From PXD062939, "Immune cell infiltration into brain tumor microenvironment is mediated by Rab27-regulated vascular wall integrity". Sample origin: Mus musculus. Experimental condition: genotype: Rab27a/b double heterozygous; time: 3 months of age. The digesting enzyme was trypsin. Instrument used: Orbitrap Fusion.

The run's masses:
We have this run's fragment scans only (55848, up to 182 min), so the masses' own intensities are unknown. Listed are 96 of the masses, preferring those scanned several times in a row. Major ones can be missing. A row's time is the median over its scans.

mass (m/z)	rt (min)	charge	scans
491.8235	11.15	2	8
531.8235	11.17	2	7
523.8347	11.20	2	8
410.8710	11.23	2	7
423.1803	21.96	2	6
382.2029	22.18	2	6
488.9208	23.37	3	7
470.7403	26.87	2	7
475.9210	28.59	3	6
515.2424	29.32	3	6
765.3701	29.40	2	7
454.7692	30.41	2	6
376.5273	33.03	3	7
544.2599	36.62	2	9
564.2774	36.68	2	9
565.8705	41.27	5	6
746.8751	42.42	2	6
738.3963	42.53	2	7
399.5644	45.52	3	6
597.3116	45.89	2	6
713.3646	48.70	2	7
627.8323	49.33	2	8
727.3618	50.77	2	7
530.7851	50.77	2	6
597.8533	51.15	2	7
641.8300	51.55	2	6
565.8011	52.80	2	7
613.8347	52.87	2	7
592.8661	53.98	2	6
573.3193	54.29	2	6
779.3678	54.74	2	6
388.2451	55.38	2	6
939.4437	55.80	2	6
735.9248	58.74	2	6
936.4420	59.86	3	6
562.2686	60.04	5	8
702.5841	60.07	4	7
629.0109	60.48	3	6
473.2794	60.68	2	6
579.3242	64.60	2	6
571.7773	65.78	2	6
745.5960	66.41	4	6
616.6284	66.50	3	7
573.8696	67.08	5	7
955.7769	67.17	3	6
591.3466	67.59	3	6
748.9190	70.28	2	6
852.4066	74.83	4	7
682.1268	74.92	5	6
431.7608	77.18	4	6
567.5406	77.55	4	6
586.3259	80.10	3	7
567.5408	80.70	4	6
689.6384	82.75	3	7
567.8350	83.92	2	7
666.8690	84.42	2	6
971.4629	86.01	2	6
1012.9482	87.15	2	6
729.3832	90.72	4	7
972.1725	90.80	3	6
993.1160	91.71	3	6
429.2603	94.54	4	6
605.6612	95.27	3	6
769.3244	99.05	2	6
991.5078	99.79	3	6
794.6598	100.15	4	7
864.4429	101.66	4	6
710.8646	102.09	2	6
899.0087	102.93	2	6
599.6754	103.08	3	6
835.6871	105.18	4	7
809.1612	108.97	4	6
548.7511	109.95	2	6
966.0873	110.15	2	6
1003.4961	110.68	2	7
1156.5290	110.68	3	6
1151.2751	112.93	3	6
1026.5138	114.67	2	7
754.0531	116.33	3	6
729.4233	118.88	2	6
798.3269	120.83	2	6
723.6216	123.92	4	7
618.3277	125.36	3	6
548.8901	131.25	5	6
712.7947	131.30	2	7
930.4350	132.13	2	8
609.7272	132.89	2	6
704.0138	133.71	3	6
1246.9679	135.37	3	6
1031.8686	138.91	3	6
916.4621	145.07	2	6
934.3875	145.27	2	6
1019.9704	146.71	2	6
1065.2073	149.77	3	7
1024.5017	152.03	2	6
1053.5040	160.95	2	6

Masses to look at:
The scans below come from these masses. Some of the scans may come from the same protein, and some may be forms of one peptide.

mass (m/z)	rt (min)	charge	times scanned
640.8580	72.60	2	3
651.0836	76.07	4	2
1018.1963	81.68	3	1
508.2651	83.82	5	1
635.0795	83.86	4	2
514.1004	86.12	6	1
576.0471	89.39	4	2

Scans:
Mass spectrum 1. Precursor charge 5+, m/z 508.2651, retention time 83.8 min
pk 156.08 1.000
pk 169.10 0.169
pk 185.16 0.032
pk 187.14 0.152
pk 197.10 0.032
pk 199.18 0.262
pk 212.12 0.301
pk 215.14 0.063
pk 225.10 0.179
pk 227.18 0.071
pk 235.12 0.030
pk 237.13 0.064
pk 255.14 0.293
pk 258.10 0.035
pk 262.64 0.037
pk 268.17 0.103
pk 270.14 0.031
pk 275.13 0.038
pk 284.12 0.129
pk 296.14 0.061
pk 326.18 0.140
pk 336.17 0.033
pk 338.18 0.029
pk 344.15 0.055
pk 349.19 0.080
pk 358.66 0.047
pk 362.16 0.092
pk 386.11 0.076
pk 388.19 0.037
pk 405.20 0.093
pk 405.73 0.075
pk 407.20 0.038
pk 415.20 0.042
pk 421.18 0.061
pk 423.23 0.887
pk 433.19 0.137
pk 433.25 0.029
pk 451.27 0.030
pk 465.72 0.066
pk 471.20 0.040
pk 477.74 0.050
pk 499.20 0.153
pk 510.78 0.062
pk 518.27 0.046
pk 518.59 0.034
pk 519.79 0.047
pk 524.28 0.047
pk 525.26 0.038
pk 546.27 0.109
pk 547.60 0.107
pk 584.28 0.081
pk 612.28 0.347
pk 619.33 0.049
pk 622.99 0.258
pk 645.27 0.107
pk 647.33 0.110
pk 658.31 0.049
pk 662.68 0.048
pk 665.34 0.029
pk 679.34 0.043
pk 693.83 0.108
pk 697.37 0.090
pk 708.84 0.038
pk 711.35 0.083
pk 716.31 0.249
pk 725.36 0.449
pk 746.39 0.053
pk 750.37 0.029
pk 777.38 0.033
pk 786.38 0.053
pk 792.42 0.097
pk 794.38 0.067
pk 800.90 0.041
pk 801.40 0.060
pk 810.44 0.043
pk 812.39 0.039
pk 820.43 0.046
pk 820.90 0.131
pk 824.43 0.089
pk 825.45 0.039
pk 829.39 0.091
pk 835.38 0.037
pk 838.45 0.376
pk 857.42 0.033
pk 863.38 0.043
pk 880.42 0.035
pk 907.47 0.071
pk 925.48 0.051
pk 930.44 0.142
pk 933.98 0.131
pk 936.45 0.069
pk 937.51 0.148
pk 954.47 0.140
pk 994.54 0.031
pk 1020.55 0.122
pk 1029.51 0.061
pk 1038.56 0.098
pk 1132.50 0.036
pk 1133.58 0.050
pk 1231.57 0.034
Matched peaks: {"y1": 156.08, "int(PA)": 169.10, "int(TL-CO)": 187.14, "int(SH-CO)": 197.10, "a2": 199.18, "y4(2+)": 212.12, "int(TL)": 215.14, "int(SH)": 225.10, "b2": 227.18, "int(HP)": 235.12, "y2-H2O": 237.13, "y2": 255.14, "y5(2+)": 262.64, "int(PAV)": 268.17, "int(HH)": 275.13, "int(PAD)": 284.12, "int(ASH)": 296.14, "y3": 326.18, "int(LSH)": 338.18, "int(SHH-H2O)": 344.15, "int(SHH)": 362.16, "int(SHC[+58.0055])": 386.11, "int(C[+58.0055]LL)": 388.19, "int(HPAD)": 421.18, "y4": 423.23, "int(ASHH)": 433.19, "b4-H2O": 433.25, "b4": 451.27, "y9(2+)": 477.74, "int(LSHC[+58.0055])": 499.20, "b9-H2O(2+)": 510.78, "b9(2+)": 519.79, "y5": 524.28, "y10(2+)": 546.27, "a5": 584.28, "b5": 612.28, "b17(3+)": 622.99, "y12(2+)": 658.31, "y13(2+)": 693.83, "a6": 697.37, "b6": 725.36, "y14(2+)": 750.37, "y7": 786.38, "b14(2+)": 792.42, "y15(2+)": 800.90, "y15(2+)+i": 801.40, "b7-H2O": 820.43, "b7": 838.45, "y8": 857.42, "b17(2+)": 933.98, "y9-H2O": 936.45, "b8": 937.51, "y9": 954.47, "b9-H2O": 1020.55, "b9": 1038.56}
Putative peptide: LLSHC[+58.0055]LLVTLASHHPADFTPAVH
How sure: probable
Source protein: Hemoglobin subunit alpha (Hba, P01942) (or a close relative)

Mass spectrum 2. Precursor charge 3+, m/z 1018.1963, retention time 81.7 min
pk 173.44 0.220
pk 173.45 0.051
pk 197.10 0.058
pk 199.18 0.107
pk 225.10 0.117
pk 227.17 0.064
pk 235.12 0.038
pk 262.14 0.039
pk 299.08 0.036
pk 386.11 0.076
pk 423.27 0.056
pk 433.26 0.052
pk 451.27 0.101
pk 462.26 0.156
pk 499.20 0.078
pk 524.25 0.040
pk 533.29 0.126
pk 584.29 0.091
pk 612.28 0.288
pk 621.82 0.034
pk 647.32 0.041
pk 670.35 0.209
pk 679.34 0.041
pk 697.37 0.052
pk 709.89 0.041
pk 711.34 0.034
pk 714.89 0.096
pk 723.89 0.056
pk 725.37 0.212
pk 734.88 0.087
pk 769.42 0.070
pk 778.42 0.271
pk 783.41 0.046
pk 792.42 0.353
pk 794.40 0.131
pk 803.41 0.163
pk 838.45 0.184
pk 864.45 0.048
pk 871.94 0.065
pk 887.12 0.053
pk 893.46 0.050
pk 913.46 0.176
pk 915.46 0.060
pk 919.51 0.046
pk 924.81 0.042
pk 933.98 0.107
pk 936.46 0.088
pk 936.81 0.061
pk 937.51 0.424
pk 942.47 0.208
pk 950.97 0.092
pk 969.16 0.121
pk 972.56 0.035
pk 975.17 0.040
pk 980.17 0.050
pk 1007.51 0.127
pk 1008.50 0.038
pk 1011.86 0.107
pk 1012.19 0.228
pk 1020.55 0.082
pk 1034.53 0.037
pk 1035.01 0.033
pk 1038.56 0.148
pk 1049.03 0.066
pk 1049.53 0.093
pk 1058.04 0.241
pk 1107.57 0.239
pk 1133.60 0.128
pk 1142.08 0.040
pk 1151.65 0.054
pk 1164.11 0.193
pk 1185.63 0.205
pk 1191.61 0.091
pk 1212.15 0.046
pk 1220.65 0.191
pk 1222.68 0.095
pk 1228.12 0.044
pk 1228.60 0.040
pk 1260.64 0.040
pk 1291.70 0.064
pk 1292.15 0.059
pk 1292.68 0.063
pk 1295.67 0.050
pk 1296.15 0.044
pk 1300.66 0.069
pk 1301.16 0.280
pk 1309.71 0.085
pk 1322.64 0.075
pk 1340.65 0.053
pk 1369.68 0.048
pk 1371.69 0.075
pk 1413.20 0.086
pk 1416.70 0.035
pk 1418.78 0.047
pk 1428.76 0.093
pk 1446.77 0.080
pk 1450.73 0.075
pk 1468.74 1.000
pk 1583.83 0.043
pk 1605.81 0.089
Matched peaks: {"int(SH-CO)": 197.10, "a2": 199.18, "int(SH)": 225.10, "b2": 227.17, "int(HP)": 235.12, "y2": 262.14, "int(HC[+58.0055])": 299.08, "int(SHC[+58.0055])": 386.11, "a4": 423.27, "b4-H2O": 433.26, "b4": 451.27, "y4": 462.26, "int(LSHC[+58.0055])": 499.20, "y5": 533.29, "a5": 584.29, "b5": 612.28, "y6": 670.35, "a6": 697.37, "b13-H2O(2+)": 714.89, "b13(2+)": 723.89, "b6": 725.37, "y14(2+)": 734.88, "y7": 769.42, "b14-H2O(2+)": 783.41, "b14(2+)": 792.42, "y15-H2O(2+)": 794.40, "y15(2+)": 803.41, "b7": 838.45, "y16(2+)": 871.94, "y25(3+)": 913.46, "y17(2+)": 915.46, "b8-H2O": 919.51, "b17(2+)": 933.98, "b8": 937.51, "y26(3+)": 942.47, "y18(2+)": 950.97, "y27(3+)": 980.17, "b18(2+)": 1007.51, "prec-H2O(3+)": 1011.86, "prec-NH3(3+)": 1012.19, "b9-H2O": 1020.55, "b9": 1038.56, "b19-H2O(2+)": 1049.03, "b19-H2O(2+)+i": 1049.53, "b19(2+)": 1058.04, "y21(2+)": 1107.57, "b21(2+)": 1142.08, "b10": 1151.65, "y22(2+)": 1164.11, "y11": 1185.63, "b22(2+)": 1191.61, "y23-NH3(2+)": 1212.15, "y23(2+)": 1220.65, "b11": 1222.68, "b12-H2O": 1291.70, "y24-H2O(2+)": 1292.15, "b24(2+)": 1295.67, "y12": 1300.66, "y24(2+)": 1301.16, "b12": 1309.71, "y25(2+)": 1369.68, "y13": 1371.69, "y26(2+)": 1413.20, "a13": 1418.78, "b13-H2O": 1428.76, "b13": 1446.77, "y14-H2O": 1450.73, "y14": 1468.74, "b14": 1583.83, "y15": 1605.81}
Putative peptide: LLSHC[+58.0055]LLVTLASHHPADFTPAVHASLDK with an M+1 precursor
How sure: probable
Source protein: Hemoglobin subunit alpha (Hba, P01942) (or a close relative)

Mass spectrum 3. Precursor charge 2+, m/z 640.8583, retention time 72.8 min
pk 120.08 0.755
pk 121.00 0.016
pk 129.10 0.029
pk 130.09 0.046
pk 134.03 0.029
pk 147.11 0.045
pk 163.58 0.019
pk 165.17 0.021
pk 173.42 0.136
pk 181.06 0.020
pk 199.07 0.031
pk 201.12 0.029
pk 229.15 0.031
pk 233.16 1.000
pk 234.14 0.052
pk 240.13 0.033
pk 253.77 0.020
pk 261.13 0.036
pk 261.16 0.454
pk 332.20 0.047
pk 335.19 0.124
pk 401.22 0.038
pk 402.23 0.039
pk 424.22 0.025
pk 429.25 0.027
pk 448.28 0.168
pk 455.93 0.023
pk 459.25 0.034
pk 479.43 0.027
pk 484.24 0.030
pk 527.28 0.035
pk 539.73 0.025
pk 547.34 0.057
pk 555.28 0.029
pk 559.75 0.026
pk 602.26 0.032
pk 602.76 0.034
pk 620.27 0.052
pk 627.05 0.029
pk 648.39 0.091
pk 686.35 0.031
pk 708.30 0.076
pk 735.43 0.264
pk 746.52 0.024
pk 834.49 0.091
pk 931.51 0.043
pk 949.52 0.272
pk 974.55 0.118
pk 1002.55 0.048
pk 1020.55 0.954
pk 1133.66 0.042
Matched peaks: {"Imm-F": 120.08, "y1-H2O": 129.10, "y1-NH3": 130.09, "y1": 147.11, "int(TV)": 201.12, "a2": 233.16, "y2": 234.14, "b2": 261.16, "b3": 332.20, "y3": 335.19, "y4": 448.28, "y5": 547.34, "y6": 648.39, "y7": 735.43, "y8": 834.49, "y9-H2O": 931.51, "y9": 949.52, "y10-H2O": 1002.55, "y10": 1020.55}
Putative peptide: FLAS(+27.99)VSTVLTSK
How sure: possible
Alternatives: FIAS(+27.99)VSTVLTSK [possible]
The sequence fits with Ile and with Leu.
Source protein: Hemoglobin subunit alpha (Hba, P01942) (or a close relative)

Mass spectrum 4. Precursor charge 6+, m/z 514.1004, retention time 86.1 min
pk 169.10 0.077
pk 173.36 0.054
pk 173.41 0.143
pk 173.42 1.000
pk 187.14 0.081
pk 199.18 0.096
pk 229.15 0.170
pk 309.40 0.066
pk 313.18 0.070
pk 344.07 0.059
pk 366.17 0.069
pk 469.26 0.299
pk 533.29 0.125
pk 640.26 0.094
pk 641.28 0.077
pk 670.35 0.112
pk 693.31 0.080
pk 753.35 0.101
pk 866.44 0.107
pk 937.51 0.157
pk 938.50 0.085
Matched peaks: {"y9(3+)": 313.18, "y9(2+)": 469.26, "y5": 533.29, "b5": 640.26, "y6": 670.35, "b6": 753.35, "b7": 866.44, "y9": 937.51}
Putative peptide: [+27.9949]-LLSHC[+58.0055]LLVTLASHHPADFTPAVHASLDK
How sure: unlikely
Alternatives: LLS[+27.9949]HC[+58.0055]LLVTLASHHPADFTPAVHASLDK [unlikely]
Too few site-determining ions to place the modification firmly.
Source protein: Hemoglobin subunit alpha (Hba, P01942) (or a close relative), if the peptide is right

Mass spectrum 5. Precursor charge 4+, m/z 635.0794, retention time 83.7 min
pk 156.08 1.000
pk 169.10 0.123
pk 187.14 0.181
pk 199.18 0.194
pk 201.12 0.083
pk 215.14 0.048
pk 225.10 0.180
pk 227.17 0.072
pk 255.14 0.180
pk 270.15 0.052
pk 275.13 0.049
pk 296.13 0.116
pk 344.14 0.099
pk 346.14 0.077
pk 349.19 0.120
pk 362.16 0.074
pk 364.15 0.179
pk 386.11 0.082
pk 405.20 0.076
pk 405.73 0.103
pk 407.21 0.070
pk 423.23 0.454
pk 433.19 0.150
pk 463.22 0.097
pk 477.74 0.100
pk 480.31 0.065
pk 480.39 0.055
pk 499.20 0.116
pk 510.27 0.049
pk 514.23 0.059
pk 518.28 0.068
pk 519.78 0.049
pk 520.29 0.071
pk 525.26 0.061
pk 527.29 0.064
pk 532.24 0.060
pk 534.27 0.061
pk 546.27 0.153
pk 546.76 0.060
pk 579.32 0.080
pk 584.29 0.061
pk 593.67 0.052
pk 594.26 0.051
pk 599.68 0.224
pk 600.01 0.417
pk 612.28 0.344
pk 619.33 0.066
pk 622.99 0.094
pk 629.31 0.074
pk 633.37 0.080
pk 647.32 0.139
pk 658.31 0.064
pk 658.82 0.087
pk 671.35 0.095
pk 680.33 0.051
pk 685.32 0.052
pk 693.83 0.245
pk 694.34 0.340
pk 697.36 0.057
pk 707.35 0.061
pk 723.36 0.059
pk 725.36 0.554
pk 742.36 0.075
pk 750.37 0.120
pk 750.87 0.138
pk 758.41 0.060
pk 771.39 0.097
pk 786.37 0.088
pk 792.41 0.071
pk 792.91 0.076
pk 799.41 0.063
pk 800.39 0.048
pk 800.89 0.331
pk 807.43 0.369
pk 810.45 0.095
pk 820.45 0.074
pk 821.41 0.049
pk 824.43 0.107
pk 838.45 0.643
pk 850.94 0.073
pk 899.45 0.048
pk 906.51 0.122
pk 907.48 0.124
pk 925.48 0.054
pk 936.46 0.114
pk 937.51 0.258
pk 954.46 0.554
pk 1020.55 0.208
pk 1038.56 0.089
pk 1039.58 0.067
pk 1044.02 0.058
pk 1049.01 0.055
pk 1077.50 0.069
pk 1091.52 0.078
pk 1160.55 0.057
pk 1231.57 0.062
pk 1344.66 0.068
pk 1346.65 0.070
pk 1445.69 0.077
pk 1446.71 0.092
Same neutral mass as scan 1, in a different charge state and at about the same time. Shared peaks include scan 1's y7, y9, y9(2+), y10(2+), y12(2+), y13(2+), y14(2+) and y15(2+).
Matched peaks: {"y1": 156.08, "int(PA)": 169.10, "int(TL-CO)": 187.14, "a2": 199.18, "int(LS)": 201.12, "int(TL)": 215.14, "int(SH)": 225.10, "b2": 227.17, "y2": 255.14, "int(TPA)": 270.15, "int(HH)": 275.13, "int(ASH)": 296.13, "int(SHH-H2O)": 344.14, "int(DFT-H2O)": 346.14, "int(SHH)": 362.16, "int(DFT)": 364.15, "int(SHC[+58.0055])": 386.11, "y4": 423.23, "int(ASHH)": 433.19, "y9(2+)": 477.74, "int(LSHC[+58.0055])": 499.20, "b9(2+)": 519.78, "int(PADFT)": 532.24, "y15(3+)": 534.27, "y10(2+)": 546.27, "b5": 612.28, "b17(3+)": 622.99, "y12(2+)": 658.31, "y6": 671.35, "y13(2+)": 693.83, "y13(2+)+i": 694.34, "b6-H2O": 707.35, "b6": 725.36, "y14(2+)": 750.37, "y14(2+)+i": 750.87, "y7": 786.37, "b14(2+)": 792.41, "b14(2+)+i": 792.91, "y15(2+)": 800.89, "a7": 810.45, "b7-H2O": 820.45, "b7": 838.45, "y9-H2O": 936.46, "b8": 937.51, "y9": 954.46, "b9-H2O": 1020.55, "b9": 1038.56, "y19(2+)": 1044.02, "y10": 1091.52}
Putative peptide: LLSHC[+58.0055]LLVTLASHHPADFTPAVH
How sure: probable
Source protein: Hemoglobin subunit alpha (Hba, P01942) (or a close relative)

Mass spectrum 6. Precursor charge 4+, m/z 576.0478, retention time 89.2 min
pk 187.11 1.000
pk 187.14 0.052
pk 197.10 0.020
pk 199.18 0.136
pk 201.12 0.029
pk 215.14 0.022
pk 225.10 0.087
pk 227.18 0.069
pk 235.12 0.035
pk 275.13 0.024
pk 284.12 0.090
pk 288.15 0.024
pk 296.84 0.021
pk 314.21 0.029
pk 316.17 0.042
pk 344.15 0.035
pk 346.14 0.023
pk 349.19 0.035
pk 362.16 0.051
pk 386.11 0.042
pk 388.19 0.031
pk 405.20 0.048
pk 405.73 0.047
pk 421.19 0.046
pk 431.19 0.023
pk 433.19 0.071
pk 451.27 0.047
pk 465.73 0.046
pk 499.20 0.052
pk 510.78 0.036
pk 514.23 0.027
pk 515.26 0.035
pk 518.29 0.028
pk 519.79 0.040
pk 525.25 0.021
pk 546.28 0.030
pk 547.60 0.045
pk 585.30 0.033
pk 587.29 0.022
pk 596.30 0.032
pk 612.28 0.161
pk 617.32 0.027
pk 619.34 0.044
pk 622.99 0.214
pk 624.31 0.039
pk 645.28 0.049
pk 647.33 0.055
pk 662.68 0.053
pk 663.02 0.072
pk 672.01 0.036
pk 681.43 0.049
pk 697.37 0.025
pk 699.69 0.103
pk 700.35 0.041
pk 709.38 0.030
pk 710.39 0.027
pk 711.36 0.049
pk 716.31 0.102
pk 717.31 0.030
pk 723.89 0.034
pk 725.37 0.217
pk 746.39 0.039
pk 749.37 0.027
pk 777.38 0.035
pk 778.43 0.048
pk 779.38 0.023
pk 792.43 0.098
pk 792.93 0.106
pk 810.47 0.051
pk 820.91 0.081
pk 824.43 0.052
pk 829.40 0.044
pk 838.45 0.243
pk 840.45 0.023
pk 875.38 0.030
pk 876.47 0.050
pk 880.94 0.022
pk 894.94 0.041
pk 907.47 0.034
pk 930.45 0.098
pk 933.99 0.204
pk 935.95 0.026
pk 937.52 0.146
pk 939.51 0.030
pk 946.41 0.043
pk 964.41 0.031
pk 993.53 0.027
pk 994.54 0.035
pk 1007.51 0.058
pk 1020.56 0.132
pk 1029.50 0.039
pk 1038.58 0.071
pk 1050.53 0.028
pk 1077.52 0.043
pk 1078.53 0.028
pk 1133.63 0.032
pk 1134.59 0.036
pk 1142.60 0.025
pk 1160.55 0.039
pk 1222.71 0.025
Against scan 5, this peptide measures about 236.13 Da lighter. Shared peaks include scan 5's b5, b6, b7, b8, b9, b9(2+), b14(2+) and b17(3+). Shifted by that mass: that scan's y4 to 187.11 (y2 here).
Matched peaks: {"y2": 187.11, "int(TL-CO)": 187.14, "int(SH-CO)": 197.10, "a2": 199.18, "int(LS)": 201.12, "int(TL)": 215.14, "int(SH)": 225.10, "b2": 227.18, "int(HH)": 275.13, "int(PAD)": 284.12, "y3": 288.15, "b3": 314.21, "int(SHH-H2O)": 344.15, "int(SHH)": 362.16, "int(SHC[+58.0055])": 386.11, "int(C[+58.0055]LL)": 388.19, "int(HPAD)": 421.19, "int(PADF)": 431.19, "int(ASHH)": 433.19, "b4": 451.27, "int(LSHC[+58.0055])": 499.20, "b9-H2O(2+)": 510.78, "b9(2+)": 519.79, "b5": 612.28, "b17(3+)": 622.99, "b18(3+)": 672.01, "a6": 697.37, "b13(2+)": 723.89, "b6": 725.37, "b14(2+)": 792.43, "b14(2+)+i": 792.93, "b7": 838.45, "b16(2+)": 876.47, "b17(2+)": 933.99, "b8": 937.52, "b18(2+)": 1007.51, "b9-H2O": 1020.56, "b9": 1038.58, "b10-H2O": 1133.63}
Putative peptide: LLSHC[+58.0055]LLVTLASHHPADFTPA
How sure: probable
Source protein: Hemoglobin subunit alpha (Hba, P01942) (or a close relative)

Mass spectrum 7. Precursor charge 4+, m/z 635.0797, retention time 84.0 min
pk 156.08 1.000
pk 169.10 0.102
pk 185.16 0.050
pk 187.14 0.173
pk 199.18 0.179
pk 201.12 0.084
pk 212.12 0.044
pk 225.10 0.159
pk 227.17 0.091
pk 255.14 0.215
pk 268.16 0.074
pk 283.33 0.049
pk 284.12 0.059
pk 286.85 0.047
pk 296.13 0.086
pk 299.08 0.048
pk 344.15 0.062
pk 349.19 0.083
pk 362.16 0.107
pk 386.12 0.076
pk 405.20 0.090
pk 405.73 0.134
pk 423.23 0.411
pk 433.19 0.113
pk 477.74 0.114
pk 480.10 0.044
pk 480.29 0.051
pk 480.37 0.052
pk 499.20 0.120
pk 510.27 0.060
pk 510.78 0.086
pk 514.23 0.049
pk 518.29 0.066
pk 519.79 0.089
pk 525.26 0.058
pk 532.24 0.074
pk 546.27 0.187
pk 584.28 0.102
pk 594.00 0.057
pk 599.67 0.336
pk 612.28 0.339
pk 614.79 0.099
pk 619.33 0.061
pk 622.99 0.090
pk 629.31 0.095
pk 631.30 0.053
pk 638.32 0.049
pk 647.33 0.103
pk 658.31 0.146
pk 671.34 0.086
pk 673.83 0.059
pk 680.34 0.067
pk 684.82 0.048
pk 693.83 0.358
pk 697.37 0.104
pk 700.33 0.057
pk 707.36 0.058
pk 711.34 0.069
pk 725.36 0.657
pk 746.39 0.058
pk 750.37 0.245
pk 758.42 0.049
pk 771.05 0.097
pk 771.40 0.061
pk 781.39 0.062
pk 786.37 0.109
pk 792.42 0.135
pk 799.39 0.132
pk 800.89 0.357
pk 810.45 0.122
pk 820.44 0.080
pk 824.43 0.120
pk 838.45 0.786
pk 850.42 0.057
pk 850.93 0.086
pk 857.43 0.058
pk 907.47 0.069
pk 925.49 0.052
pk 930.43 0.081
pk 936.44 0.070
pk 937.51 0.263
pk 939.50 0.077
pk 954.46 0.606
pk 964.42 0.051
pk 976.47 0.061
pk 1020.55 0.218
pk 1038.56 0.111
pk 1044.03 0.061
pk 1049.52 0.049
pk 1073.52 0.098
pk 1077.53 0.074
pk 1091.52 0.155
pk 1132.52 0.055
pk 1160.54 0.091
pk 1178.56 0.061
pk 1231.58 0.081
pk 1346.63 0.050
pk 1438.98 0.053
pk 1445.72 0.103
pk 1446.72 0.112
The same neutral mass as scan 1, at another charge and at about the same time. Shared peaks include that scan's y8, y9, y9(2+), y10(2+), y12(2+), y13(2+), y14(2+) and y15(2+).
Matched peaks: {"y1": 156.08, "int(PA)": 169.10, "a2": 199.18, "int(LS)": 201.12, "y4(2+)": 212.12, "int(SH)": 225.10, "b2": 227.17, "y2": 255.14, "int(PAV)": 268.16, "int(PAD)": 284.12, "int(ASH)": 296.13, "int(HC[+58.0055])": 299.08, "int(SHH-H2O)": 344.15, "int(SHH)": 362.16, "y4": 423.23, "int(ASHH)": 433.19, "y9(2+)": 477.74, "int(LSHC[+58.0055])": 499.20, "b9-H2O(2+)": 510.78, "b9(2+)": 519.79, "int(PADFT)": 532.24, "y10(2+)": 546.27, "a5": 584.28, "b5": 612.28, "y11(2+)": 614.79, "b17(3+)": 622.99, "y12(2+)": 658.31, "y6": 671.34, "y13-H2O(2+)": 684.82, "y13(2+)": 693.83, "a6": 697.37, "b6-H2O": 707.36, "b6": 725.36, "y14(2+)": 750.37, "y21(3+)": 771.05, "y7": 786.37, "b14(2+)": 792.42, "y15(2+)": 800.89, "a7": 810.45, "b7-H2O": 820.44, "b7": 838.45, "y16(2+)": 850.42, "y16(2+)+i": 850.93, "y8": 857.43, "y9-H2O": 936.44, "b8": 937.51, "y9": 954.46, "b9-H2O": 1020.55, "b9": 1038.56, "y19(2+)": 1044.03, "y10-H2O": 1073.52, "y10": 1091.52}
Putative peptide: LLSHC[+58.0055]LLVTLASHHPADFTPAVH
How sure: probable
Source protein: Hemoglobin subunit alpha (Hba, P01942) (or a close relative)

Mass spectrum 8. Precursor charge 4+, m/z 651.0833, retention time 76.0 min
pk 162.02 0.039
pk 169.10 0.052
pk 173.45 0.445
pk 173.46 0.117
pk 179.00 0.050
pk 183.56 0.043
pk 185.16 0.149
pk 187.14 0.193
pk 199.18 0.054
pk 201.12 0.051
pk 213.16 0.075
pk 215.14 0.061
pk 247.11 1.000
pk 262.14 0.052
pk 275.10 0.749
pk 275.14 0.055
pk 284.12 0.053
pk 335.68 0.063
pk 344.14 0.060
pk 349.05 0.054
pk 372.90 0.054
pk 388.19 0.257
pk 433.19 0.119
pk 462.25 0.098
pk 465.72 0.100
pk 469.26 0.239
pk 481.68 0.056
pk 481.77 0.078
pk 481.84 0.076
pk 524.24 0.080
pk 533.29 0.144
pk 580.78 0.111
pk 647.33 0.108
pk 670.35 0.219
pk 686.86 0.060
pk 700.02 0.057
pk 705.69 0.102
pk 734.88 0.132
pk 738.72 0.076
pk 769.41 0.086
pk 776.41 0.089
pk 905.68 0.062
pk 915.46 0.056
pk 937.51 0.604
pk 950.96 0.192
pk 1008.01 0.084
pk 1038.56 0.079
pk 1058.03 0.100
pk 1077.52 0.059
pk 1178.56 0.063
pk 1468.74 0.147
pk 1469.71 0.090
Matched peaks: {"int(PA)": 169.10, "int(LV-CO)": 185.16, "int(VT)": 201.12, "int(LV)": 213.16, "a2": 247.11, "y2": 262.14, "b2": 275.10, "int(PAD)": 284.12, "y6(2+)": 335.68, "b3": 388.19, "int(ASHH)": 433.19, "y4": 462.25, "y9(2+)": 469.26, "y5": 533.29, "y6": 670.35, "y20(3+)": 705.69, "y14(2+)": 734.88, "y21(3+)": 738.72, "y7": 769.41, "y22(3+)": 776.41, "y17(2+)": 915.46, "y9": 937.51, "y18(2+)": 950.96, "y10": 1038.56, "y20(2+)": 1058.03, "y14": 1468.74}
Putative peptide: C[+58.0055]LLVTLASHHPADFTPAVHASLDK
How sure: probable
Source protein: Hemoglobin subunit alpha (Hba, P01942) (or a close relative)

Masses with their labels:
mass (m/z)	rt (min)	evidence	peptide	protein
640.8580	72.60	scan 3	FLAS(+27.99)VSTVLTSK (I or L uncertain)	Hba (or a close relative)
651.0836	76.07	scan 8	C[+58.0055]LLVTLASHHPADFTPAVHASLDK	Hba (or a close relative)
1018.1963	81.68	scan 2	LLSHC[+58.0055]LLVTLASHHPADFTPAVHASLDK with an M+1 precursor	Hba (or a close relative)
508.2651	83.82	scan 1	LLSHC[+58.0055]LLVTLASHHPADFTPAVH	Hba (or a close relative)
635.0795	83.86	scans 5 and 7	LLSHC[+58.0055]LLVTLASHHPADFTPAVH	Hba (or a close relative)
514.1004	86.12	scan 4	[+27.9949]-LLSHC[+58.0055]LLVTLASHHPADFTPAVHASLDK (only a guess)	Hba (or a close relative), if the peptide is right
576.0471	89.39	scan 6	LLSHC[+58.0055]LLVTLASHHPADFTPA	Hba (or a close relative)

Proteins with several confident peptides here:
- Scans 1, 2, 3, 5, 6, 7 and 8: 5 peptides of Hemoglobin subunit alpha (Hba, P01942). These scans cover residues 101-140 of its 142 residues. Scan 4 may belong here too.